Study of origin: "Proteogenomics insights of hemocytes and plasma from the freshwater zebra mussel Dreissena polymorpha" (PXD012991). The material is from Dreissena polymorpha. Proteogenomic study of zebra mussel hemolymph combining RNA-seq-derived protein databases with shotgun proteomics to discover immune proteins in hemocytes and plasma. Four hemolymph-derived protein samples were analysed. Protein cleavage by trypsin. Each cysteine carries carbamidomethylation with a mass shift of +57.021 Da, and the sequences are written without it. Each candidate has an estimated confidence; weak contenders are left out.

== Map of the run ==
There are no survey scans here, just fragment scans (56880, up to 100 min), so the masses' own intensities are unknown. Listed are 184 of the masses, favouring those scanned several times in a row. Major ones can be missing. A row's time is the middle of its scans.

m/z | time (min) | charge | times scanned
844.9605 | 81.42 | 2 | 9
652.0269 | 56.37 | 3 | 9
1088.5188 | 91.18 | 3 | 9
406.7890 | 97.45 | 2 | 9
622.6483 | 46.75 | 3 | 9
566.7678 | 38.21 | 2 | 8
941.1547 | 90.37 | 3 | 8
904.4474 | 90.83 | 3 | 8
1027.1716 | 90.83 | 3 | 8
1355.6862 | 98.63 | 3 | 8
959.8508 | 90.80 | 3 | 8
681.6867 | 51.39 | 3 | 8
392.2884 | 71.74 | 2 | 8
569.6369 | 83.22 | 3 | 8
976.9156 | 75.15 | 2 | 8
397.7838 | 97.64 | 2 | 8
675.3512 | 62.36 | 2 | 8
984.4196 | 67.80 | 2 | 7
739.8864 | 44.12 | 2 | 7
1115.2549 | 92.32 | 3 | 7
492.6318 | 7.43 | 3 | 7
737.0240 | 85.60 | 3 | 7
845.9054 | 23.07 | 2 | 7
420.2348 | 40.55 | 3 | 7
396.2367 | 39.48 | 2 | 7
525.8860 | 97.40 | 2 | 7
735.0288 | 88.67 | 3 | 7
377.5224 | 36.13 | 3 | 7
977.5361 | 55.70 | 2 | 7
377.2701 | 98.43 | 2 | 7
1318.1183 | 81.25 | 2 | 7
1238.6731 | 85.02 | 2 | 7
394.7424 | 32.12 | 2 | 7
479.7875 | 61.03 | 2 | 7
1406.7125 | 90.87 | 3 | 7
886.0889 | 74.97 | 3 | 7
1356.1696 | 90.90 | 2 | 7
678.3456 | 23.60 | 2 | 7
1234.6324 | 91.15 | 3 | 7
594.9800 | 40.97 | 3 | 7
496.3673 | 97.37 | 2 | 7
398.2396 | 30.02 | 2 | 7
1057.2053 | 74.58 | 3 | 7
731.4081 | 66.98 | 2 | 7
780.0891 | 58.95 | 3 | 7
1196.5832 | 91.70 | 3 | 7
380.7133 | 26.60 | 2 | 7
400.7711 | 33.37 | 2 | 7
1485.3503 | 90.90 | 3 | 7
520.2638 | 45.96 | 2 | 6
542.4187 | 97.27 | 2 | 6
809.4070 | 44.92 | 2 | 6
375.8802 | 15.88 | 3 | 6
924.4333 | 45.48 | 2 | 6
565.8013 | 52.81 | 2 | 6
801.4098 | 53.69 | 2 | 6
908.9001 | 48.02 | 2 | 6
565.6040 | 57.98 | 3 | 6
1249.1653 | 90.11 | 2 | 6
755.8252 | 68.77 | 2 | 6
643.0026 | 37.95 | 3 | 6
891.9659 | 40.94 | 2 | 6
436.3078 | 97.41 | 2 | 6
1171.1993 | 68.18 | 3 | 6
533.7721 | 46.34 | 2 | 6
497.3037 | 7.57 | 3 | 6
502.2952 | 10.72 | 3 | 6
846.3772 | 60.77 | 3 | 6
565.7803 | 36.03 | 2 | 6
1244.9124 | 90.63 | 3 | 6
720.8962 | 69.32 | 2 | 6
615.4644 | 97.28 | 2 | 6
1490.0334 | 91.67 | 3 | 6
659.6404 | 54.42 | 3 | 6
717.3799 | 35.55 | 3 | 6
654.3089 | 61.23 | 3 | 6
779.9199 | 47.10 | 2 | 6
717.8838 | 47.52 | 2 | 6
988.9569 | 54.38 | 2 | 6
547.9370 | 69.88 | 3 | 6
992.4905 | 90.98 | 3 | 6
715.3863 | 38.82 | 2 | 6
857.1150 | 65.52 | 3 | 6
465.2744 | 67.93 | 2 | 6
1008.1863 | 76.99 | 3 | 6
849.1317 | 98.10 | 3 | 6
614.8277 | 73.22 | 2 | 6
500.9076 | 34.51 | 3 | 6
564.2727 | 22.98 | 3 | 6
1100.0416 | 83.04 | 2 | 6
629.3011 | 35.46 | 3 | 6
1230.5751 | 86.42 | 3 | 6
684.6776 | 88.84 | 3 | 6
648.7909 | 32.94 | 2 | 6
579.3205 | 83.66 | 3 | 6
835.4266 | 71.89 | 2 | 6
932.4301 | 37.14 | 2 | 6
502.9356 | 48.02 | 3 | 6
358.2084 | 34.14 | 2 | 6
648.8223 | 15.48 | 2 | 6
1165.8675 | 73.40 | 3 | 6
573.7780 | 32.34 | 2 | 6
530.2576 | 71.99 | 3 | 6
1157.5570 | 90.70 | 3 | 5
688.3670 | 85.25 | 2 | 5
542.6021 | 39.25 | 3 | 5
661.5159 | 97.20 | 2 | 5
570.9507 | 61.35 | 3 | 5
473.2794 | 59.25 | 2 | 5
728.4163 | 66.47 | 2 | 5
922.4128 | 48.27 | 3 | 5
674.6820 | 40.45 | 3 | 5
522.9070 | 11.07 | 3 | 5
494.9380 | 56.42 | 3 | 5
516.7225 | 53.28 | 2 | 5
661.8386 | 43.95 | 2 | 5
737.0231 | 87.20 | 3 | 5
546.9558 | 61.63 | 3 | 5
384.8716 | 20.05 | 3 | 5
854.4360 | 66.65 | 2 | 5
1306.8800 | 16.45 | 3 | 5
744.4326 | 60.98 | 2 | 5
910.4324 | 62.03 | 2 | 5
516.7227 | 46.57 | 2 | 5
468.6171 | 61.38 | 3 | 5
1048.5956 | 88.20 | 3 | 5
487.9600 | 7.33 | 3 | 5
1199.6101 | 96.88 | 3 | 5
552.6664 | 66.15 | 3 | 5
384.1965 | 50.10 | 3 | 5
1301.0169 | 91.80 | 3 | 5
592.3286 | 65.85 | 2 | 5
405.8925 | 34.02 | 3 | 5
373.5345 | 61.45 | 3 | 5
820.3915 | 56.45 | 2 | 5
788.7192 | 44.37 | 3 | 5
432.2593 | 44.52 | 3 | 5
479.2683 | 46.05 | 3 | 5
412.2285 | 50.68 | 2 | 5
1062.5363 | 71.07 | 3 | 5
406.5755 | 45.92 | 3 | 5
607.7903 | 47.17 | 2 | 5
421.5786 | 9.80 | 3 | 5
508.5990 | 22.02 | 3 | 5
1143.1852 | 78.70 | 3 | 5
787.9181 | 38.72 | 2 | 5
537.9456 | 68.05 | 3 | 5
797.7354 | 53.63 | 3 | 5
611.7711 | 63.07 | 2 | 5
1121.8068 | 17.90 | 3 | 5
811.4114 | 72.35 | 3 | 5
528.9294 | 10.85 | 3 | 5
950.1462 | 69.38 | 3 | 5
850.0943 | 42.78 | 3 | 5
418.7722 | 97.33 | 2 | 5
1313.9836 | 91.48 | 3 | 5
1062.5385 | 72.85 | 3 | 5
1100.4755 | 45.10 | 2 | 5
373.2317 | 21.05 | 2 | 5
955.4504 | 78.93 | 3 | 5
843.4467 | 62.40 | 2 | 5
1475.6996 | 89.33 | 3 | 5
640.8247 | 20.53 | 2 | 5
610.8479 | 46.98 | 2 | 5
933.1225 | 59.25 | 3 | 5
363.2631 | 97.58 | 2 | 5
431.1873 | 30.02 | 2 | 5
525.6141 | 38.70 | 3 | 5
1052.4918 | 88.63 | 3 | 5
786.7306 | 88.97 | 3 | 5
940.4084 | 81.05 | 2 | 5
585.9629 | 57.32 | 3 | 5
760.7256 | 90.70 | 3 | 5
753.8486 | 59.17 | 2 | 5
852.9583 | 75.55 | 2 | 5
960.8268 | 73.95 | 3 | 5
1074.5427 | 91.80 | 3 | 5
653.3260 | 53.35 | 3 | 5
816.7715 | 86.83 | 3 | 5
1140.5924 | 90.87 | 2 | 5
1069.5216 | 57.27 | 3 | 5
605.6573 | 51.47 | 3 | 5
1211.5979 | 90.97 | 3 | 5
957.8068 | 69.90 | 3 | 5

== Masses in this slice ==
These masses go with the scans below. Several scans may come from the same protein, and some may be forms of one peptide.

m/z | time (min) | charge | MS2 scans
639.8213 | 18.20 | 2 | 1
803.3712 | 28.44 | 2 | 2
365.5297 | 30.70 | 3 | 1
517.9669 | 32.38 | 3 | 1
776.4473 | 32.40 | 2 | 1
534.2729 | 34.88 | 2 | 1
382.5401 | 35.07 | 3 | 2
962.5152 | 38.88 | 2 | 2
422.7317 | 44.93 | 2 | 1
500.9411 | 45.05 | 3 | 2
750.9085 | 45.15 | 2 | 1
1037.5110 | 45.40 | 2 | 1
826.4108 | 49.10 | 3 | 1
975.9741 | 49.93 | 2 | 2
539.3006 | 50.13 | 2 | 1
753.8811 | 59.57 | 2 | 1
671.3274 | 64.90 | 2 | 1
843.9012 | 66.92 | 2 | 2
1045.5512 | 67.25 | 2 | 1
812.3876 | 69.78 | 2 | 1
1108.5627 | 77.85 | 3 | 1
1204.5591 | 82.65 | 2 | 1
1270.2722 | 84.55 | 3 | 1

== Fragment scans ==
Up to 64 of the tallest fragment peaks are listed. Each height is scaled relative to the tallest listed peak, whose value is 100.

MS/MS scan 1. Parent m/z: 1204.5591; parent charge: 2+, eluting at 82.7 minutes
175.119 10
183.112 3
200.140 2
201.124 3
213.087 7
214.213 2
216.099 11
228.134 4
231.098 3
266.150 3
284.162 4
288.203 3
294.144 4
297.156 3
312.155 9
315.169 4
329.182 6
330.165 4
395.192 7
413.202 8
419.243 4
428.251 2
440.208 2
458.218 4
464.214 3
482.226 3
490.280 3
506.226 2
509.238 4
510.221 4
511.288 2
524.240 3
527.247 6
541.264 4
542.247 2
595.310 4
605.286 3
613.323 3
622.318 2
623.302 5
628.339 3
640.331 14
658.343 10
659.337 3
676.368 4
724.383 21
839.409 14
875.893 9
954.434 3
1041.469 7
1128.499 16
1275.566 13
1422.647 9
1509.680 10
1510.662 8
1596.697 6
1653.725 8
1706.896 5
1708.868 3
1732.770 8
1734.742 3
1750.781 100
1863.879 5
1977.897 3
Peptide call: ETVTNLPGSSFFSSDDSFAMIR
Match confidence: very high
Protein: Uncharacterized protein (DPMN_089938, A0A9D4KX91)
Peak labels:
- y1, 175.119
- y2, 288.203
- y3, 419.243
- y4, 490.280
- y6, 724.383
- y7, 839.409
- y8, 954.434
- y9, 1041.469
- y10, 1128.499
- y11, 1275.566
- y12, 1422.647
- y13, 1509.680
- y14, 1596.697
- y15, 1653.725
- y16, 1750.781
- y16^2, 875.893
- y17, 1863.879
- y18, 1977.897
- b2, 231.098
- b3, 330.165
- b6, 658.343
- y16-H2O, 1732.770
- b2-H2O, 213.087
- b3-H2O, 312.155
- b4-H2O, 413.202
- b5-H2O, 527.247
- b6-H2O, 640.331
- internal TV-H2O, 183.112
- internal NL-CO, 200.140
- internal TV, 201.124
- internal TN, 216.099
- internal NL, 228.134
- internal VTN-H2O, 297.156
- internal VTN, 315.169
- internal TNL, 329.182
- internal VTNL, 428.251

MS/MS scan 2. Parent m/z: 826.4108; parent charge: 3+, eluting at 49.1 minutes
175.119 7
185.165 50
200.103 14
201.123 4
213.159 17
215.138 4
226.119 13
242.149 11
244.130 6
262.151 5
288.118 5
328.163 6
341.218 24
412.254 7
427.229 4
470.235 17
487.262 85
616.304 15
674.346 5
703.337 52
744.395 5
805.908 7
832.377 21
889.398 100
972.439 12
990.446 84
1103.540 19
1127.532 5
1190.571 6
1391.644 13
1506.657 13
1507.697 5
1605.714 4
Peptide call: VIQAQGFKVDNSSLTGESEPQSR
Match confidence: very high
Protein: Sodium/potassium-transporting ATPase subunit alpha (DPMN_079356, A0A9D3YSY5)
Peak labels:
- y1, 175.119
- y2, 262.151
- y4, 487.262
- y5, 616.304
- y6, 703.337
- y7, 832.377
- y8, 889.398
- y9, 990.446
- y10, 1103.540
- y11, 1190.571
- y13, 1391.644
- y14, 1506.657
- b2, 213.159
- b3, 341.218
- b4, 412.254
- b7, 744.395
- y4-NH3, 470.235
- y9-H2O, 972.439
- a2, 185.165
- internal QA, 200.103
- internal SL, 201.123
- internal LT, 215.138
- internal PQ, 226.119
- internal IQ, 242.149
- internal TGE, 288.118
- internal QAQ, 328.163

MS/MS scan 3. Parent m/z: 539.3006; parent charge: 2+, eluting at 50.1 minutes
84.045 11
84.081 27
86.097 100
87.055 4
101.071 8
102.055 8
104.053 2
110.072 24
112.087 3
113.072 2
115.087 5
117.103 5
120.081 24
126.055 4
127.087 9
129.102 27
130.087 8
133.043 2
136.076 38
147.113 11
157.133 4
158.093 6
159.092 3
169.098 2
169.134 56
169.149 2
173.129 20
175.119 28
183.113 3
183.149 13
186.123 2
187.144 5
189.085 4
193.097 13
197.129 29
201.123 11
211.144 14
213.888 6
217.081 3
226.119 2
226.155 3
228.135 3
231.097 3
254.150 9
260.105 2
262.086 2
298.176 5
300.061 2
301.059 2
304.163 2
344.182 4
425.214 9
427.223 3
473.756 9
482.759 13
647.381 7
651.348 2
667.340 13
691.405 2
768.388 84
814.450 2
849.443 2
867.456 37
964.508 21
Peptide call: IPVTELYSR
Match confidence: very high
Protein: Sodium/potassium-transporting ATPase subunit alpha (DPMN_079356, A0A9D3YSY5)
Peak labels:
- y1, 175.119
- y3, 425.214
- y5, 667.340
- y6, 768.388
- y7, 867.456
- y8, 964.508
- y8^2, 482.759
- b2, 211.144
- y1-NH3, 158.093
- y7-H2O, 849.443
- y8-H2O^2, 473.756
- a2, 183.149
- internal PV-CO, 169.134
- internal VT-CO, 173.129
- internal VT-H2O, 183.113
- internal PV, 197.129
- internal VT, 201.123
- internal TE, 231.097
- internal PVT, 298.176
- internal TEL, 344.182
- immonium E-H2O, 84.045
- immonium L/I, 86.097
- immonium E, 102.055
- immonium R-NH3, 112.087
- immonium Y, 136.076

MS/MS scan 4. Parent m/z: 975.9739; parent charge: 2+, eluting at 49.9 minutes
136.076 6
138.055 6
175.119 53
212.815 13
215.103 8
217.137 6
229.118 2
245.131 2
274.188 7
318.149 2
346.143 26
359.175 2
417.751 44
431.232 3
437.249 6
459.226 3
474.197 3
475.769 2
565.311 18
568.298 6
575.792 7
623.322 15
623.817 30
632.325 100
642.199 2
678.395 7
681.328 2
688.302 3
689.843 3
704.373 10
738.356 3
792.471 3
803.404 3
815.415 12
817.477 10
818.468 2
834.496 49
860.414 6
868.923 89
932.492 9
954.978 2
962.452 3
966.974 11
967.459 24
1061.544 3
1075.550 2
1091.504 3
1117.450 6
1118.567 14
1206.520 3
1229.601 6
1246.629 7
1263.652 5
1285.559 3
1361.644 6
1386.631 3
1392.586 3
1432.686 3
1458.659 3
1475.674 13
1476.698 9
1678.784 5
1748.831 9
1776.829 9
Peptide call: VDMINDQGEDIRGAYVR
Match confidence: very high
Protein: glutathione transferase (DPMN_049577, A0A9D4CEL0)
Peak labels:
- y1, 175.119
- y2, 274.188
- y3, 437.249
- y5, 565.311
- y7, 834.496
- y10^2, 568.298
- y11, 1263.652
- y11^2, 632.325
- y12^2, 689.843
- y14^2, 803.404
- y15^2, 868.923
- b2, 215.103
- b3, 346.143
- b4, 459.226
- b6, 688.302
- b10, 1117.450
- b12, 1386.631
- b16, 1776.829
- y7-NH3, 817.477
- y8-NH3, 932.492
- y9-NH3, 1061.544
- y10-NH3, 1118.567
- y11-NH3, 1246.629
- y11-H2O^2, 623.322
- y11-NH3^2, 623.817
- y12-NH3, 1361.644
- y12-NH3^2, 681.328
- y13-NH3, 1475.674
- y13-NH3^2, 738.356
- y15-NH3^2, 860.414
- a3, 318.149
- a4, 431.232
- a16, 1748.831
- parent-H2O^2, 966.974
- parent-NH3^2, 967.459
- internal MI-CO, 217.137
- internal DI, 229.118
- internal MI, 245.131
- internal MIN, 359.175
- immonium Y, 136.076

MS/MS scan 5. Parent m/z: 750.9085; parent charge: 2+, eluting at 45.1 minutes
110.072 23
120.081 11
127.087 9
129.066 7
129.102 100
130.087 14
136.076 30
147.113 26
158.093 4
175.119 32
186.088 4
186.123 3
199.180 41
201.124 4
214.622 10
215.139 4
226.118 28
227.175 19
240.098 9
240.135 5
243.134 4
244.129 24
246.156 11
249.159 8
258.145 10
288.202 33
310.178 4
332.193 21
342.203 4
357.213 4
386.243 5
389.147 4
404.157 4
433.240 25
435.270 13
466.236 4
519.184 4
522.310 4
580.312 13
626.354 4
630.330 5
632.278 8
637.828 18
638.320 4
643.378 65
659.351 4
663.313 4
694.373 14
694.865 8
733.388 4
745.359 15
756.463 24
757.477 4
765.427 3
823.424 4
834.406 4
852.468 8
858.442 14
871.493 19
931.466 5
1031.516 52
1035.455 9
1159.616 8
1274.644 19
Peptide call: ILDKCDLPLTGQK
Match confidence: very high
Protein: Uncharacterized protein (DPMN_089938, A0A9D4KX91)
Peak labels:
- y1, 147.113
- y3, 332.193
- y4, 433.240
- y6, 643.378
- y7, 756.463
- y8, 871.493
- y9, 1031.516
- y10, 1159.616
- y10^2, 580.312
- y11, 1274.644
- y11^2, 637.828
- y12^2, 694.373
- b2, 227.175
- b3, 342.203
- b5, 630.330
- b6, 745.359
- b7, 858.442
- y1-H2O, 129.102
- y1-NH3, 130.087
- y2-NH3, 258.145
- y6-NH3, 626.354
- a2, 199.180
- internal GQ-CO, 158.093
- internal GQ, 186.088
- internal LT, 215.139
- internal DK, 244.129
- internal LDK, 357.213
- internal CDL, 389.147
- internal DKC, 404.157
- internal DKCD, 519.184

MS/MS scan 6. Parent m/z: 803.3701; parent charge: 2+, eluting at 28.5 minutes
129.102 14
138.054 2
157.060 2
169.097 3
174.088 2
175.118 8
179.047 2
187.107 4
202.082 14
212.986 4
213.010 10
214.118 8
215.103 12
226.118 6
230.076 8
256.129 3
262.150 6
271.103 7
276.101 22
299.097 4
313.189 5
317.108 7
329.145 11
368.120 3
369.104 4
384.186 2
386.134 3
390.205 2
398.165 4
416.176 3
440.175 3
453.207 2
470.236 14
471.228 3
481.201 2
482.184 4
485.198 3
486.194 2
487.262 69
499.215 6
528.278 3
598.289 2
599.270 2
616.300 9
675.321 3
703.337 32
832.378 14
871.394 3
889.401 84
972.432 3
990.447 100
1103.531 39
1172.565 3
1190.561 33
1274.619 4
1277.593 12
Against scan 2, the neutral mass is about 871.48 Da lighter. Shared peaks include that scan's y1, y2, y4, y6, y7, y8, y10 and y11.
Peptide call: VDNSSLTGESEPQSR
Match confidence: very high
Protein: Sodium/potassium-transporting ATPase subunit alpha (DPMN_079356, A0A9D3YSY5)
Peak labels:
- y1, 175.118
- y2, 262.150
- y3, 390.205
- y4, 487.262
- y6, 703.337
- y7, 832.378
- y8, 889.401
- y10, 1103.531
- y11, 1190.561
- y12, 1277.593
- b2, 215.103
- b3, 329.145
- b4, 416.176
- b6, 616.300
- b10, 990.447
- y4-NH3, 470.236
- y8-H2O, 871.394
- y11-H2O, 1172.565
- b4-H2O, 398.165
- b5-H2O, 485.198
- b6-H2O, 598.289
- b6-NH3, 599.270
- b10-H2O, 972.432
- a2, 187.107
- internal NS-CO, 174.088
- internal NS, 202.082
- internal PQ, 226.118
- internal DN, 230.076
- internal DNS-H2O, 299.097
- internal DNS, 317.108

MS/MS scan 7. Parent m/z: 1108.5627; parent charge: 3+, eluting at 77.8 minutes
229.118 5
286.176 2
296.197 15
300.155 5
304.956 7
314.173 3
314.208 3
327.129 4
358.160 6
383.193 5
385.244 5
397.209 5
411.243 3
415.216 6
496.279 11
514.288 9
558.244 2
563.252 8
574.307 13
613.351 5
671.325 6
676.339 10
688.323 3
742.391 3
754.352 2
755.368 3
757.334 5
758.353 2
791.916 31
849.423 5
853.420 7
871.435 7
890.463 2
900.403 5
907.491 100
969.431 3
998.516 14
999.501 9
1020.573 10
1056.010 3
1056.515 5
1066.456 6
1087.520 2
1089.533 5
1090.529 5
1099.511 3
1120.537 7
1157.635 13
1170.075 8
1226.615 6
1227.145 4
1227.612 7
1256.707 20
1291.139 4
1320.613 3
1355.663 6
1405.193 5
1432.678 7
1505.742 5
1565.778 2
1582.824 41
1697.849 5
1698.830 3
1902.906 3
Peptide call: VTIAEVEEIVEDGQIDPNDVHIPHVYVHR selected as M+1
Match confidence: very high
Protein: Uncharacterized protein (DPMN_089938, A0A9D4KX91)
Peak labels:
- y3, 411.243
- y4, 574.307
- y7, 907.491
- y8, 1020.573
- y9, 1157.635
- y10, 1256.707
- y13, 1582.824
- y13^2, 791.916
- y14, 1697.849
- y14^2, 849.423
- y17^2, 998.516
- y18^2, 1056.010
- y19^2, 1120.537
- y20^2, 1170.075
- y21^2, 1226.615
- y22^2, 1291.139
- y23^2, 1355.663
- y24^2, 1405.193
- b3, 314.208
- b4, 385.244
- b5, 514.288
- b6, 613.351
- b7, 742.391
- b8, 871.435
- y6-NH3^2, 397.209
- y7-NH3, 890.463
- y13-NH3, 1565.778
- b3-H2O, 296.197
- b5-H2O, 496.279
- b8-H2O, 853.420
- internal EV, 229.118
- internal TIA, 286.176
- internal AEV, 300.155
- internal IAE, 314.173
- internal DPN, 327.129
- internal EVE, 358.160
- internal TIAE, 415.216
- internal PNDVH, 563.252
- internal PNDVHI, 676.339
- y18^2 13C, 1056.515

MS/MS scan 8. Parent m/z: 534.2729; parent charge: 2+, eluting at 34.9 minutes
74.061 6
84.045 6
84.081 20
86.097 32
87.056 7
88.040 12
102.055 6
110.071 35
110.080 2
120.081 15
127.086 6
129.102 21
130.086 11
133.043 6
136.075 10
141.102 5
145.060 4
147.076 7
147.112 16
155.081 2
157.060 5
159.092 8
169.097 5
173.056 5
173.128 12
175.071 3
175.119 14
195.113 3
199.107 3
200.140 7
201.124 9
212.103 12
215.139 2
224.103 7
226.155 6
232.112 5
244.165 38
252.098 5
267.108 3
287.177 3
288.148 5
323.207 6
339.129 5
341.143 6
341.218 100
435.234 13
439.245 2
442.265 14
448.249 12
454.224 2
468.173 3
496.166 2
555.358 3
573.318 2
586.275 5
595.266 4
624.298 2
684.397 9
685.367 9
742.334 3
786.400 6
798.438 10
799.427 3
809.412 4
Peptide call: DGPNELTPPK
Match confidence: very high
Protein: Sodium/potassium-transporting ATPase subunit alpha (DPMN_079356, A0A9D3YSY5)
Peak labels:
- y1, 147.112
- y2, 244.165
- y3, 341.218
- y4, 442.265
- y5, 555.358
- y6, 684.397
- y7, 798.438
- y8^2, 448.249
- b2, 173.056
- y1-H2O, 129.102
- y1-NH3, 130.086
- y2-H2O, 226.155
- y3-H2O, 323.207
- y8-H2O^2, 439.245
- b3-H2O, 252.098
- b5-NH3, 496.166
- a1, 88.040
- a2, 145.060
- internal GP-CO, 127.086
- internal GP, 155.081
- internal PP, 195.113
- internal TP, 199.107
- internal PN, 212.103
- internal LT, 215.139
- immonium T, 74.061
- immonium E-H2O, 84.045
- immonium K-NH3, 84.081
- immonium L/I, 86.097
- immonium N, 87.056
- immonium E, 102.055
Probable co-eluting peptide: RMPSNCNFCPYR (3+), giving y1 175.119, b2 288.148, y3 435.234, b5 586.275, y4 595.266, y5 742.334

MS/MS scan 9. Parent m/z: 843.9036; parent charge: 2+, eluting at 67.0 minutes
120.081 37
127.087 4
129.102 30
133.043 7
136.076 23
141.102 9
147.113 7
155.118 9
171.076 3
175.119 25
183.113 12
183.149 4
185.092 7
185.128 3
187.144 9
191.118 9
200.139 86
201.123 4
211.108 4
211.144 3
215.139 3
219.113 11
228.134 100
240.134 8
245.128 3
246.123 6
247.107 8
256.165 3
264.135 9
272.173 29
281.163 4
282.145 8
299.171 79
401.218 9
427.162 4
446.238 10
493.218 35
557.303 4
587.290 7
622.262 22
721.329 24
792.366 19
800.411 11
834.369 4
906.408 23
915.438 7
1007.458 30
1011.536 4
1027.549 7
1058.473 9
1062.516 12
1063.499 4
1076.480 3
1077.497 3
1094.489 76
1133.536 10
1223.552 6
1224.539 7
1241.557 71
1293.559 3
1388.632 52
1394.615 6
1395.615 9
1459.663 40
Peptide call: NIAFFSTNAVEGTCR
Match confidence: high
Protein: Sodium/potassium-transporting ATPase subunit alpha (DPMN_079356, A0A9D3YSY5)
Peak labels:
- y1, 175.119
- y4, 493.218
- y5, 622.262
- y6, 721.329
- y7, 792.366
- y8, 906.408
- y9, 1007.458
- y10, 1094.489
- y11, 1241.557
- y12, 1388.632
- y13, 1459.663
- b2, 228.134
- b3, 299.171
- b4, 446.238
- y10-H2O, 1076.480
- y11-H2O, 1223.552
- y11-NH3, 1224.539
- b2-NH3, 211.108
- b3-H2O, 281.163
- b3-NH3, 282.145
- a2, 200.139
- internal IA, 185.128
- internal AF-CO, 191.118
- internal AF, 219.113
- immonium F, 120.081
- immonium C(cam), 133.043

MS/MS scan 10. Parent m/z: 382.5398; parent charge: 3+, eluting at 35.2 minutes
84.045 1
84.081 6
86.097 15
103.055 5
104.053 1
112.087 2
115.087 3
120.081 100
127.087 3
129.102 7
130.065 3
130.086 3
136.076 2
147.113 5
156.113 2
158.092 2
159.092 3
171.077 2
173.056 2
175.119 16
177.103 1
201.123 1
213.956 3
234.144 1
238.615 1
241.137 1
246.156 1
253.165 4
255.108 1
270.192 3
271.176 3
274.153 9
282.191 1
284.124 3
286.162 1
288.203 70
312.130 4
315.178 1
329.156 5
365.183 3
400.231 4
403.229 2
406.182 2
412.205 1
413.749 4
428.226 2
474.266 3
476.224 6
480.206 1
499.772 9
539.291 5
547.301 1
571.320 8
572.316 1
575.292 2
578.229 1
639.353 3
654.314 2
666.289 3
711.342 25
Peptide call: FGDRVPADIR
Match confidence: very high
Protein: Sodium/potassium-transporting ATPase subunit alpha (DPMN_079356, A0A9D3YSY5)
Peak labels:
- y1, 175.119
- y2, 288.203
- y3, 403.229
- y4, 474.266
- y5, 571.320
- y5^2, 286.162
- y7^2, 413.749
- y9^2, 499.772
- b4, 476.224
- b4^2, 238.615
- b5, 575.292
- y1-NH3, 158.092
- y2-H2O, 270.192
- y2-NH3, 271.176
- a2, 177.103
- a5, 547.301
- internal GD, 173.056
- internal PAD, 284.124
- internal GDR, 329.156
- internal GDRV, 428.226
- immonium L/I, 86.097
- immonium R-NH3, 112.087
- immonium F, 120.081

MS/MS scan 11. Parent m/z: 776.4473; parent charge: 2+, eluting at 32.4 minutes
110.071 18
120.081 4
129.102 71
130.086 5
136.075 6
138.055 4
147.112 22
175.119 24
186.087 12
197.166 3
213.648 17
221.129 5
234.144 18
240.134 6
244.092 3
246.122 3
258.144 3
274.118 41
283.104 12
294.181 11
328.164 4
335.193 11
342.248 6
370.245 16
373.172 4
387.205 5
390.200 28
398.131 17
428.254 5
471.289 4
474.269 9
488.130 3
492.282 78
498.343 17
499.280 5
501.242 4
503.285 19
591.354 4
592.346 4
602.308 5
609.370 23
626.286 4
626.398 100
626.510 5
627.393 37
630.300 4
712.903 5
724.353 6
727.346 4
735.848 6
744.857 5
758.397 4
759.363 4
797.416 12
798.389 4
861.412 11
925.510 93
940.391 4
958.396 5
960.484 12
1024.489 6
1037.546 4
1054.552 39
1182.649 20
Peptide call: KAGLKEPSDPLVAAR
Match confidence: high
Protein: glutathione transferase (DPMN_049577, A0A9D4CEL0)
Peak labels:
- y1, 175.119
- y6, 626.398
- y9, 925.510
- y10, 1054.552
- y11, 1182.649
- b4, 370.245
- b5, 498.343
- b3-NH3, 240.134
- b6-H2O, 609.370
- a4, 342.248

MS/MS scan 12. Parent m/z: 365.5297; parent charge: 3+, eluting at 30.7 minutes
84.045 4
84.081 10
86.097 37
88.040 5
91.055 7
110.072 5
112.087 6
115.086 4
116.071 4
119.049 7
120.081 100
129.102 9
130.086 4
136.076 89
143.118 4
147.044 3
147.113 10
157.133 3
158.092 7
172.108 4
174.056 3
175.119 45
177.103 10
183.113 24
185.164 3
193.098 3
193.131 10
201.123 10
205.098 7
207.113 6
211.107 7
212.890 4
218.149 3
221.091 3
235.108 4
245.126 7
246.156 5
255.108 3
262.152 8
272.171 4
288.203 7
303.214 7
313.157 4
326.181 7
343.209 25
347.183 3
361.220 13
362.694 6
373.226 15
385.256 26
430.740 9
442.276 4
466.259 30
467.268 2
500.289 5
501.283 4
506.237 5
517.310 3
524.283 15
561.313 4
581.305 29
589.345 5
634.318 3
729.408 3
Peptide call: YADRFVPAR
Match confidence: very high
Protein: Mitochondrial pyruvate carrier (DPMN_052649, A0A9D4CK23)
Peak labels:
- y1, 175.119
- y2, 246.156
- y3, 343.209
- y3^2, 172.108
- y4, 442.276
- y5, 589.345
- y6^2, 373.226
- y7^2, 430.740
- y8^2, 466.259
- b2, 235.108
- b4, 506.237
- y1-NH3, 158.092
- y3-NH3, 326.181
- a2, 207.113
- immonium D, 88.040
- immonium R-NH3, 112.087
- immonium F, 120.081
- immonium Y, 136.076

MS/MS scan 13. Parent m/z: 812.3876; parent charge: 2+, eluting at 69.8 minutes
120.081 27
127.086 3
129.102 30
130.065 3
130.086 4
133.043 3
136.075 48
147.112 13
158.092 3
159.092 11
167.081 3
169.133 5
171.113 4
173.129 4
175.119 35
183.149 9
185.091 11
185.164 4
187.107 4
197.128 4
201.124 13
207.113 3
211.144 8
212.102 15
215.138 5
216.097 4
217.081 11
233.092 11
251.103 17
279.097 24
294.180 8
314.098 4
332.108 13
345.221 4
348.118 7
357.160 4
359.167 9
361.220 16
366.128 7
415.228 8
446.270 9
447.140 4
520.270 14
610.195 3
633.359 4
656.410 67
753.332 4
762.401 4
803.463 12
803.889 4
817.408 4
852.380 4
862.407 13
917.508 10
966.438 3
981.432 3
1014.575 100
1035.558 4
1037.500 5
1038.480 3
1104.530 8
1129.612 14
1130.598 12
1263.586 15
Peptide call: YDSEDPNFPLTGLR
Match confidence: very high
Protein: Sodium/potassium-transporting ATPase subunit alpha (DPMN_079356, A0A9D3YSY5)
Peak labels:
- y1, 175.119
- y3, 345.221
- y4, 446.270
- y6, 656.410
- y7, 803.463
- y8, 917.508
- y9, 1014.575
- y10, 1129.612
- b2, 279.097
- b3, 366.128
- b5, 610.195
- y1-NH3, 158.092
- b3-H2O, 348.118
- a2, 251.103
- internal GL, 171.113
- internal PL-CO, 183.149
- internal LT-H2O, 197.128
- internal PL, 211.144
- internal PN, 212.102
- internal LT, 215.138
- internal SE, 217.081
- internal DSE-H2O, 314.098
- internal DSE, 332.108
- internal PNF, 359.167
- immonium F, 120.081
- immonium Y, 136.075

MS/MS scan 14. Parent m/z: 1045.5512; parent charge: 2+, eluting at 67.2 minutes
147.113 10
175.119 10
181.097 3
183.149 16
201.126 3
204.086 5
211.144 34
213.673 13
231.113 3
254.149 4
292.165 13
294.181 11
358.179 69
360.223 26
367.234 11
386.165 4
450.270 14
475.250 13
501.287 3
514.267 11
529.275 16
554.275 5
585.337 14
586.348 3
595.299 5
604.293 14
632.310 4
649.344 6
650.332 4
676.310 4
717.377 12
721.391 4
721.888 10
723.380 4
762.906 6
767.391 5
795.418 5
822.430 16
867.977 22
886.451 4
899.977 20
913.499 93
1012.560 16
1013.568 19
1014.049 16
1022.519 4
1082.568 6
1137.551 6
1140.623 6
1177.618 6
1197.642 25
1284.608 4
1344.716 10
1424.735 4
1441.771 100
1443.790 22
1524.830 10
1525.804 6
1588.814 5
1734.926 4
Peptide call: YKPLM[Oxidation]PFGQVPVIEDGGVK
Match confidence: very high
Protein: glutathione transferase (DPMN_049577, A0A9D4CEL0)
Peak labels:
- y1, 147.113
- y4, 360.223
- y5, 475.250
- y6, 604.293
- y7, 717.377
- y9, 913.499
- y10, 1012.560
- y11, 1140.623
- y12, 1197.642
- y13, 1344.716
- y14, 1441.771
- y14^2, 721.391
- y15, 1588.814
- y17^2, 899.977
- b2, 292.165
- b5, 649.344
- b10, 1177.618
- y14-NH3, 1424.735
- y17-CH4SO^2, 867.977
- b5-CH4SO, 585.337
- b5-NH3, 632.310
- internal PL-CO, 183.149
- internal PL, 211.144
- internal PLM[Oxidation], 358.179
- internal PFGQV, 529.275
- y10 13C, 1013.568

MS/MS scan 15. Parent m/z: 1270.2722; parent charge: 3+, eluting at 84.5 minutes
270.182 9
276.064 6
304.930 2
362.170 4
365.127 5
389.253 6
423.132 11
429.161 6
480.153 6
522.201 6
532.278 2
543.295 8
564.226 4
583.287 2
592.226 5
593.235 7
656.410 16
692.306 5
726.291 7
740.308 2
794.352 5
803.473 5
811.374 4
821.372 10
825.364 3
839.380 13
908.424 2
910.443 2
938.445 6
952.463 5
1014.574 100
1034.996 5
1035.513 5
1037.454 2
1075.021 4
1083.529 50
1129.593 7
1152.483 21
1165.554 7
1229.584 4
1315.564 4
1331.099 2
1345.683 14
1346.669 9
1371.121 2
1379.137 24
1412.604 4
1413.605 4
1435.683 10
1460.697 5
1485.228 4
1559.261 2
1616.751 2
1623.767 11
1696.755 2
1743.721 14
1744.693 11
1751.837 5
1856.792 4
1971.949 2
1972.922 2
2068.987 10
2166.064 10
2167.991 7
Peptide call: VLGFCDFVLPSDEYPPGYKYDSEDPNFPLTGLR selected as M+1
Match confidence: very high
Protein: Sodium/potassium-transporting ATPase subunit alpha (DPMN_079356, A0A9D3YSY5)
Peak labels:
- y6, 656.410
- y7, 803.473
- y9, 1014.574
- y10, 1129.593
- y12, 1345.683
- y13, 1460.697
- y14, 1623.767
- y15, 1751.837
- y17, 1971.949
- y18, 2068.987
- y18^2, 1034.996
- y19, 2166.064
- y19^2, 1083.529
- y21^2, 1229.584
- y24^2, 1379.137
- y25^2, 1435.683
- y26^2, 1485.228
- b3, 270.182
- b6, 692.306
- b7, 839.380
- b8, 938.445
- y19-NH3^2, 1075.021
- b7-H2O, 821.372
- b19-NH3, 2167.991
- b20-H2O^2, 1165.554
- b23-H2O^2, 1331.099
- a8, 910.443
- internal CD, 276.064
- internal DFV, 362.170
- internal GFC, 365.127
- internal FCD, 423.132
- internal PSDE, 429.161
- internal GFCD, 480.153
- internal CDFV, 522.201
- internal PPGYK, 543.295
- internal PSDEY, 592.226

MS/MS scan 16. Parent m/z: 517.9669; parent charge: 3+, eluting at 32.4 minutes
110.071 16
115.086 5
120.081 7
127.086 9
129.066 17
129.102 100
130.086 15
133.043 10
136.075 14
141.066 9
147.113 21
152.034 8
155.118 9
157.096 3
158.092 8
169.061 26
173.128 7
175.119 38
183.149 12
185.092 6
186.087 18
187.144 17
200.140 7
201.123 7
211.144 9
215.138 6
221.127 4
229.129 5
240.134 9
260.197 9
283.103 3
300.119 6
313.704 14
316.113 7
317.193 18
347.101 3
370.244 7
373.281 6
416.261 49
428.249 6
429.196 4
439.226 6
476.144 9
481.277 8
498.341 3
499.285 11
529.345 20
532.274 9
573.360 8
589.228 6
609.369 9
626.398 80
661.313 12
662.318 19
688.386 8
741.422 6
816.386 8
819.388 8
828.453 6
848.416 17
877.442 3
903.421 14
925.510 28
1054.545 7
The same neutral mass as scan 11, in a different charge state and at about the same time. The peaks in common include scan 11's b4, b5, y1, y6, y9 and y10.
Peptide call: KAGLKEPSDPLVAAR
Match confidence: very high
Protein: glutathione transferase (DPMN_049577, A0A9D4CEL0)
Peak labels:
- y1, 175.119
- y3, 317.193
- y4, 416.261
- y5, 529.345
- y6, 626.398
- y6^2, 313.704
- y7, 741.422
- y8, 828.453
- y9, 925.510
- y10, 1054.545
- b2, 200.140
- b4, 370.244
- b5, 498.341
- y1-NH3, 158.092
- y2-NH3, 229.129
- b3-NH3, 240.134
- b3-H2O^2, 120.081
- b6-H2O, 609.369
- internal PSD, 300.119
- internal GLKE, 428.249

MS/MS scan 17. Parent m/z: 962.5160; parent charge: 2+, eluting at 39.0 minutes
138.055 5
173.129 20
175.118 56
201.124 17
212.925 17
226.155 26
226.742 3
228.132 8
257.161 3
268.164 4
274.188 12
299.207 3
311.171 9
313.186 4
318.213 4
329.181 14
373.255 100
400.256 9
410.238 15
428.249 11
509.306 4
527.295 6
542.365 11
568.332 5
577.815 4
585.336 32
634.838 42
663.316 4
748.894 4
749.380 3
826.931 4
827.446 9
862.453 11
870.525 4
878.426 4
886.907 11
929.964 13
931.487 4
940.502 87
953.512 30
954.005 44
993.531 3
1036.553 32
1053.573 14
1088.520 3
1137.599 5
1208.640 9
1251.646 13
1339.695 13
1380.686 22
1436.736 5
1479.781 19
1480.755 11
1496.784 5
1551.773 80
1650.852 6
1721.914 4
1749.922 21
Peptide call: not identified

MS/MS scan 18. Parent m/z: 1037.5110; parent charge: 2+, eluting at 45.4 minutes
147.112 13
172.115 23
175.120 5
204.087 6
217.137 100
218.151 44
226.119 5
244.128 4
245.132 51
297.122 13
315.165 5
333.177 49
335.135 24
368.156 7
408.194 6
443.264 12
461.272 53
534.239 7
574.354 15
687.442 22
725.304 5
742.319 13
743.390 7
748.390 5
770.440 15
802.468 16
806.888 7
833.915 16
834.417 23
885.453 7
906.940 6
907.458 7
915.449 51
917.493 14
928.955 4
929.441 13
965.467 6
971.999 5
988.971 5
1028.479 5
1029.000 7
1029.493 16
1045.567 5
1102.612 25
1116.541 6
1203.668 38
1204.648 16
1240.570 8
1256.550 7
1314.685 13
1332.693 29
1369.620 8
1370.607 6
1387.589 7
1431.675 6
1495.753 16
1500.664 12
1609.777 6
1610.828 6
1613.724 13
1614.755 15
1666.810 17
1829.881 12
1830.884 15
Peptide call: MIYGNYETGKDDLIKDAK
Match confidence: very high
Protein: glutathione transferase (DPMN_049577, A0A9D4CEL0)
Peak labels:
- y1, 147.112
- y2, 218.151
- y3, 333.177
- y4, 461.272
- y5, 574.354
- y6, 687.442
- y7, 802.468
- y8, 917.493
- y10, 1102.612
- y11, 1203.668
- y12, 1332.693
- y13, 1495.753
- y13^2, 748.390
- y14, 1609.777
- y15, 1666.810
- y15^2, 833.915
- y16, 1829.881
- y16^2, 915.449
- y17^2, 971.999
- b2, 245.132
- b3, 408.194
- b6, 742.319
- b12, 1387.589
- b13, 1500.664
- b14, 1613.724
- b16^2, 928.955
- y3-H2O, 315.165
- y4-H2O, 443.264
- y12-H2O, 1314.685
- y16-NH3^2, 906.940
- b6-NH3, 725.304
- a2, 217.137
- parent-NH3^2, 1029.000
- internal KD, 244.128
- internal YGN, 335.135
- y15^2 13C, 834.417
- y16 13C, 1830.884

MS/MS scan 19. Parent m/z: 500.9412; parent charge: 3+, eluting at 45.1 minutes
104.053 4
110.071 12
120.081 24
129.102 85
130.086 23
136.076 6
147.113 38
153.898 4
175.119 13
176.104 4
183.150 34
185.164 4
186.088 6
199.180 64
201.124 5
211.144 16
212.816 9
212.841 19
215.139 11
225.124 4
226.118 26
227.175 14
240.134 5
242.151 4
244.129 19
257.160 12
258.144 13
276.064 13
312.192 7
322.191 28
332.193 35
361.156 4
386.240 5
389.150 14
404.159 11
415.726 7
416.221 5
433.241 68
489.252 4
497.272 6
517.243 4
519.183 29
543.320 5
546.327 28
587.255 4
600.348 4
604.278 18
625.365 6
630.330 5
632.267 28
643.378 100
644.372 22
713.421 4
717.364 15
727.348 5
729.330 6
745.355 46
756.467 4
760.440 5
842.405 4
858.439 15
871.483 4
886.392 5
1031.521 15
Same neutral mass as scan 5, at another charge and at about the same time. Shared peaks include that scan's b7, y1, y3, y4, y6, y7, y8 and y9.
Peptide call: ILDKCDLPLTGQK
Match confidence: very high
Protein: Uncharacterized protein (DPMN_089938, A0A9D4KX91)
Peak labels:
- y1, 147.113
- y3, 332.193
- y4, 433.241
- y5, 546.327
- y6, 643.378
- y6^2, 322.191
- y7, 756.467
- y8, 871.483
- y9, 1031.521
- b2, 227.175
- b5, 630.330
- b6, 745.355
- b7, 858.439
- y1-H2O, 129.102
- y1-NH3, 130.086
- y2-H2O, 257.160
- y2-NH3, 258.144
- y6-H2O, 625.365
- b6-H2O, 727.348
- a2, 199.180
- a6, 717.364
- internal LP-CO, 183.150
- internal GQ, 186.088
- internal LP, 211.144
- internal LT, 215.139
- internal DK, 244.129
- internal CD, 276.064
- internal PLT, 312.192
- internal CDL, 389.150
- internal DKC, 404.159
- internal PLTGQ, 497.272
- internal LDKC, 517.243
- internal DKCD, 519.183

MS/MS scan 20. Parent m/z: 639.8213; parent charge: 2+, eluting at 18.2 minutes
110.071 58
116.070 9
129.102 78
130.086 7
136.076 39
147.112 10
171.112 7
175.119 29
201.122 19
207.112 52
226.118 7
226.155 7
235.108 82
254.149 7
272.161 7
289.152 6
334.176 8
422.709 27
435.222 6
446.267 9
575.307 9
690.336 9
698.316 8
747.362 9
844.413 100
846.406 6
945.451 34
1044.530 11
Peptide call: YAVTPGDEGGGKK
Match confidence: very high
Protein: Sodium/potassium-transporting ATPase subunit alpha (DPMN_079356, A0A9D3YSY5)
Peak labels:
- y1, 147.112
- y5, 446.267
- y6, 575.307
- y7, 690.336
- y8, 747.362
- y9, 844.413
- y9^2, 422.709
- y10, 945.451
- y11, 1044.530
- b2, 235.108
- b3, 334.176
- b4, 435.222
- y1-H2O, 129.102
- y1-NH3, 130.086
- a2, 207.112
- internal AV, 171.112
- internal VT, 201.122
- internal AVT-H2O, 254.149
- internal AVT, 272.161
- immonium Y, 136.076

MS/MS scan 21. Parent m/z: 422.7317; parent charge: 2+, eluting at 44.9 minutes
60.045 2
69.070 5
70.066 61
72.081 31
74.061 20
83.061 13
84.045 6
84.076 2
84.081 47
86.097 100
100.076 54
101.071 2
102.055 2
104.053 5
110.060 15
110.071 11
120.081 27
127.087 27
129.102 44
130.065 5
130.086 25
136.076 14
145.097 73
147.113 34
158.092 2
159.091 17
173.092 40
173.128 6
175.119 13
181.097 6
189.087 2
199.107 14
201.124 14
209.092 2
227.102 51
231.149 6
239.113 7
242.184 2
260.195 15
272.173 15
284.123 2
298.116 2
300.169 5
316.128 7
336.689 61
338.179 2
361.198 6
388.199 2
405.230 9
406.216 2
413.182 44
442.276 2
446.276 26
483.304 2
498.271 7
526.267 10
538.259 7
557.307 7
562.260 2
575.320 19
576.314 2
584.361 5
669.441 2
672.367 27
Peptide call: ATPEWLK
Match confidence: very high
Protein: Sodium/potassium-transporting ATPase subunit alpha (DPMN_079356, A0A9D3YSY5)
Peak labels:
- y1, 147.113
- y2, 260.195
- y3, 446.276
- y4, 575.320
- y5, 672.367
- y5^2, 336.689
- b2, 173.092
- y1-H2O, 129.102
- y1-NH3, 130.086
- y2-H2O, 242.184
- y4-H2O, 557.307
- a2, 145.097
- internal TP-H2O, 181.097
- internal TP, 199.107
- internal PE-H2O, 209.092
- internal PE, 227.102
- internal WL-CO, 272.173
- internal EW-H2O, 298.116
- internal WL, 300.169
- internal EW, 316.128
- internal PEW, 413.182
- internal PEWL, 526.267
- immonium P, 70.066
- immonium T, 74.061
- immonium E-H2O, 84.045
- immonium K-NH3, 84.081
- immonium L/I, 86.097
- immonium E, 102.055
- immonium W, 159.091

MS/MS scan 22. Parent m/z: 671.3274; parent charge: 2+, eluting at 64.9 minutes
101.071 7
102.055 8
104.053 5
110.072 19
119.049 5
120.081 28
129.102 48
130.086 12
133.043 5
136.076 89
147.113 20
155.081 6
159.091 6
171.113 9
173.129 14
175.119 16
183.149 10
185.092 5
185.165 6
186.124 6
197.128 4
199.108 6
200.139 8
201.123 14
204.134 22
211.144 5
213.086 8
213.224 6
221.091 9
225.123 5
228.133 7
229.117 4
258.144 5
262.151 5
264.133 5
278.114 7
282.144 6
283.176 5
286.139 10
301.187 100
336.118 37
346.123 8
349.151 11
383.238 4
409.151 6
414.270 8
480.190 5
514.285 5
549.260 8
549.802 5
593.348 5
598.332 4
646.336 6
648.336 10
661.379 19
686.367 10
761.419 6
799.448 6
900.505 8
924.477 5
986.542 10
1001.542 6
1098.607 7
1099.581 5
Peptide call: YGDLANYMIPGK
Match confidence: very high
Protein: Uncharacterized protein (DPMN_089938, A0A9D4KX91)
Peak labels:
- y1, 147.113
- y2, 204.134
- y3, 301.187
- y4, 414.270
- b2, 221.091
- b3, 336.118
- y1-H2O, 129.102
- y1-NH3, 130.086
- y2-H2O, 186.124
- y3-H2O, 283.176
- internal GDL, 286.139
- internal ANY, 349.151
- internal NYM, 409.151
- internal ANYM, 480.190
- immonium M, 104.053
- immonium Y, 136.076

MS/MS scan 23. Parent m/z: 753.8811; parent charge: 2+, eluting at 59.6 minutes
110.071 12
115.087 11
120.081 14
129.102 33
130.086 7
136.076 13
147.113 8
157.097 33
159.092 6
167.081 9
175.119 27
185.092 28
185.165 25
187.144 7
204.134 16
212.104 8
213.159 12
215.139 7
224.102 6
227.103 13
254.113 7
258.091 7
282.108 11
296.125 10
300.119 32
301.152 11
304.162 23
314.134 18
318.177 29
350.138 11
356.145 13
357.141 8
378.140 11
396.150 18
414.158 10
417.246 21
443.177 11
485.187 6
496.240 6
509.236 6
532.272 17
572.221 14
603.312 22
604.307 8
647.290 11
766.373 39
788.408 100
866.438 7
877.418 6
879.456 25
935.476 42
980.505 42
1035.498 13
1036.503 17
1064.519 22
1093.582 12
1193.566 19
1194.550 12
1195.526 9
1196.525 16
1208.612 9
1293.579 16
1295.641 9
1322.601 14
Peptide call: GGPSDLTLYADVNGK
Match confidence: high
Protein: Translocon-associated protein subunit delta (DPMN_004582, A0A9D4MRZ3)
Peak labels:
- y1, 147.113
- y2, 204.134
- y3, 318.177
- y4, 417.246
- y5, 532.272
- y6, 603.312
- y7, 766.373
- y8, 879.456
- y9, 980.505
- y10, 1093.582
- y11, 1208.612
- y12, 1295.641
- b3, 212.104
- b5, 414.158
- y1-H2O, 129.102
- y1-NH3, 130.086
- y3-NH3, 301.152
- b5-H2O, 396.150
- b6-H2O, 509.236
- internal PSD-H2O, 282.108
- internal PSD, 300.119
- internal GPSD, 357.141
- immonium Y, 136.076
Probable co-eluting peptide: SPEEEFPSGMLQR (2+), giving y1 175.119, b2 185.092, b3 314.134, b4 443.177, b5 572.221, y7 788.408, y8 935.476, y9 1064.519, y10 1193.566, y11 1322.601

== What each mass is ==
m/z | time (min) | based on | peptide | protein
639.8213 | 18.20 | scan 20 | YAVTPGDEGGGKK | Sodium/potassium-transporting ATPase subunit alpha (A0A9D3YSY5)
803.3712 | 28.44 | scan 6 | VDNSSLTGESEPQSR | Sodium/potassium-transporting ATPase subunit alpha (A0A9D3YSY5)
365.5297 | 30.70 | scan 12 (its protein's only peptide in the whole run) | YADRFVPAR | Mitochondrial pyruvate carrier (A0A9D4CK23) (rests on one peptide)
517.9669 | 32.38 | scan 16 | KAGLKEPSDPLVAAR | glutathione transferase (A0A9D4CEL0)
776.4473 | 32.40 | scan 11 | KAGLKEPSDPLVAAR | glutathione transferase (A0A9D4CEL0)
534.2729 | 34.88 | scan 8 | DGPNELTPPK | Sodium/potassium-transporting ATPase subunit alpha (A0A9D3YSY5)
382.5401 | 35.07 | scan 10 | FGDRVPADIR | Sodium/potassium-transporting ATPase subunit alpha (A0A9D3YSY5)
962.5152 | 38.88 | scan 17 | not assigned | -
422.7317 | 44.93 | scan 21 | ATPEWLK | Sodium/potassium-transporting ATPase subunit alpha (A0A9D3YSY5)
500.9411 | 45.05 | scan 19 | ILDKCDLPLTGQK | Uncharacterized protein (A0A9D4KX91)
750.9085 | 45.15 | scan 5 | ILDKCDLPLTGQK | Uncharacterized protein (A0A9D4KX91)
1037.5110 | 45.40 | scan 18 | MIYGNYETGKDDLIKDAK | glutathione transferase (A0A9D4CEL0)
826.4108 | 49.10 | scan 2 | VIQAQGFKVDNSSLTGESEPQSR | Sodium/potassium-transporting ATPase subunit alpha (A0A9D3YSY5)
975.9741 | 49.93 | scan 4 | VDMINDQGEDIRGAYVR | glutathione transferase (A0A9D4CEL0)
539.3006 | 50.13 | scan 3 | IPVTELYSR | Sodium/potassium-transporting ATPase subunit alpha (A0A9D3YSY5)
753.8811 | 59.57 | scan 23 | GGPSDLTLYADVNGK | Translocon-associated protein subunit delta (A0A9D4MRZ3)
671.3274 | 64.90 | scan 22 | YGDLANYMIPGK | Uncharacterized protein (A0A9D4KX91)
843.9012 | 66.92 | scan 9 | NIAFFSTNAVEGTCR | Sodium/potassium-transporting ATPase subunit alpha (A0A9D3YSY5)
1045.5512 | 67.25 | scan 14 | YKPLM[Oxidation]PFGQVPVIEDGGVK | glutathione transferase (A0A9D4CEL0)
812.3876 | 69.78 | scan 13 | YDSEDPNFPLTGLR | Sodium/potassium-transporting ATPase subunit alpha (A0A9D3YSY5)
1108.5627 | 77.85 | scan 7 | VTIAEVEEIVEDGQIDPNDVHIPHVYVHR selected as M+1 | Uncharacterized protein (A0A9D4KX91)
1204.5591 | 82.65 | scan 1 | ETVTNLPGSSFFSSDDSFAMIR | Uncharacterized protein (A0A9D4KX91)
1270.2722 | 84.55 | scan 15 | VLGFCDFVLPSDEYPPGYKYDSEDPNFPLTGLR selected as M+1 | Sodium/potassium-transporting ATPase subunit alpha (A0A9D3YSY5)

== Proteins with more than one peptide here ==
- Scans 1, 5, 7, 19 and 22: 4 peptides of Uncharacterized protein (DPMN_089938, A0A9D4KX91). These scans cover residues 7-35, 134-155, 172-183 and 216-228 of its 285 residues.
- Scans 2, 3, 6, 8, 9, 10, 13, 15, 20 and 21: 10 peptides of Sodium/potassium-transporting ATPase subunit alpha (DPMN_079356, A0A9D3YSY5). These scans cover residues 20-32, 54-62, 83-99, 203-235, 249-263 and 560-592 of its 1031 residues.
- Scans 4, 11, 14, 16 and 18: 4 peptides of glutathione transferase (DPMN_049577, A0A9D4CEL0). These scans cover residues 209-227 and 241-290 of its 373 residues.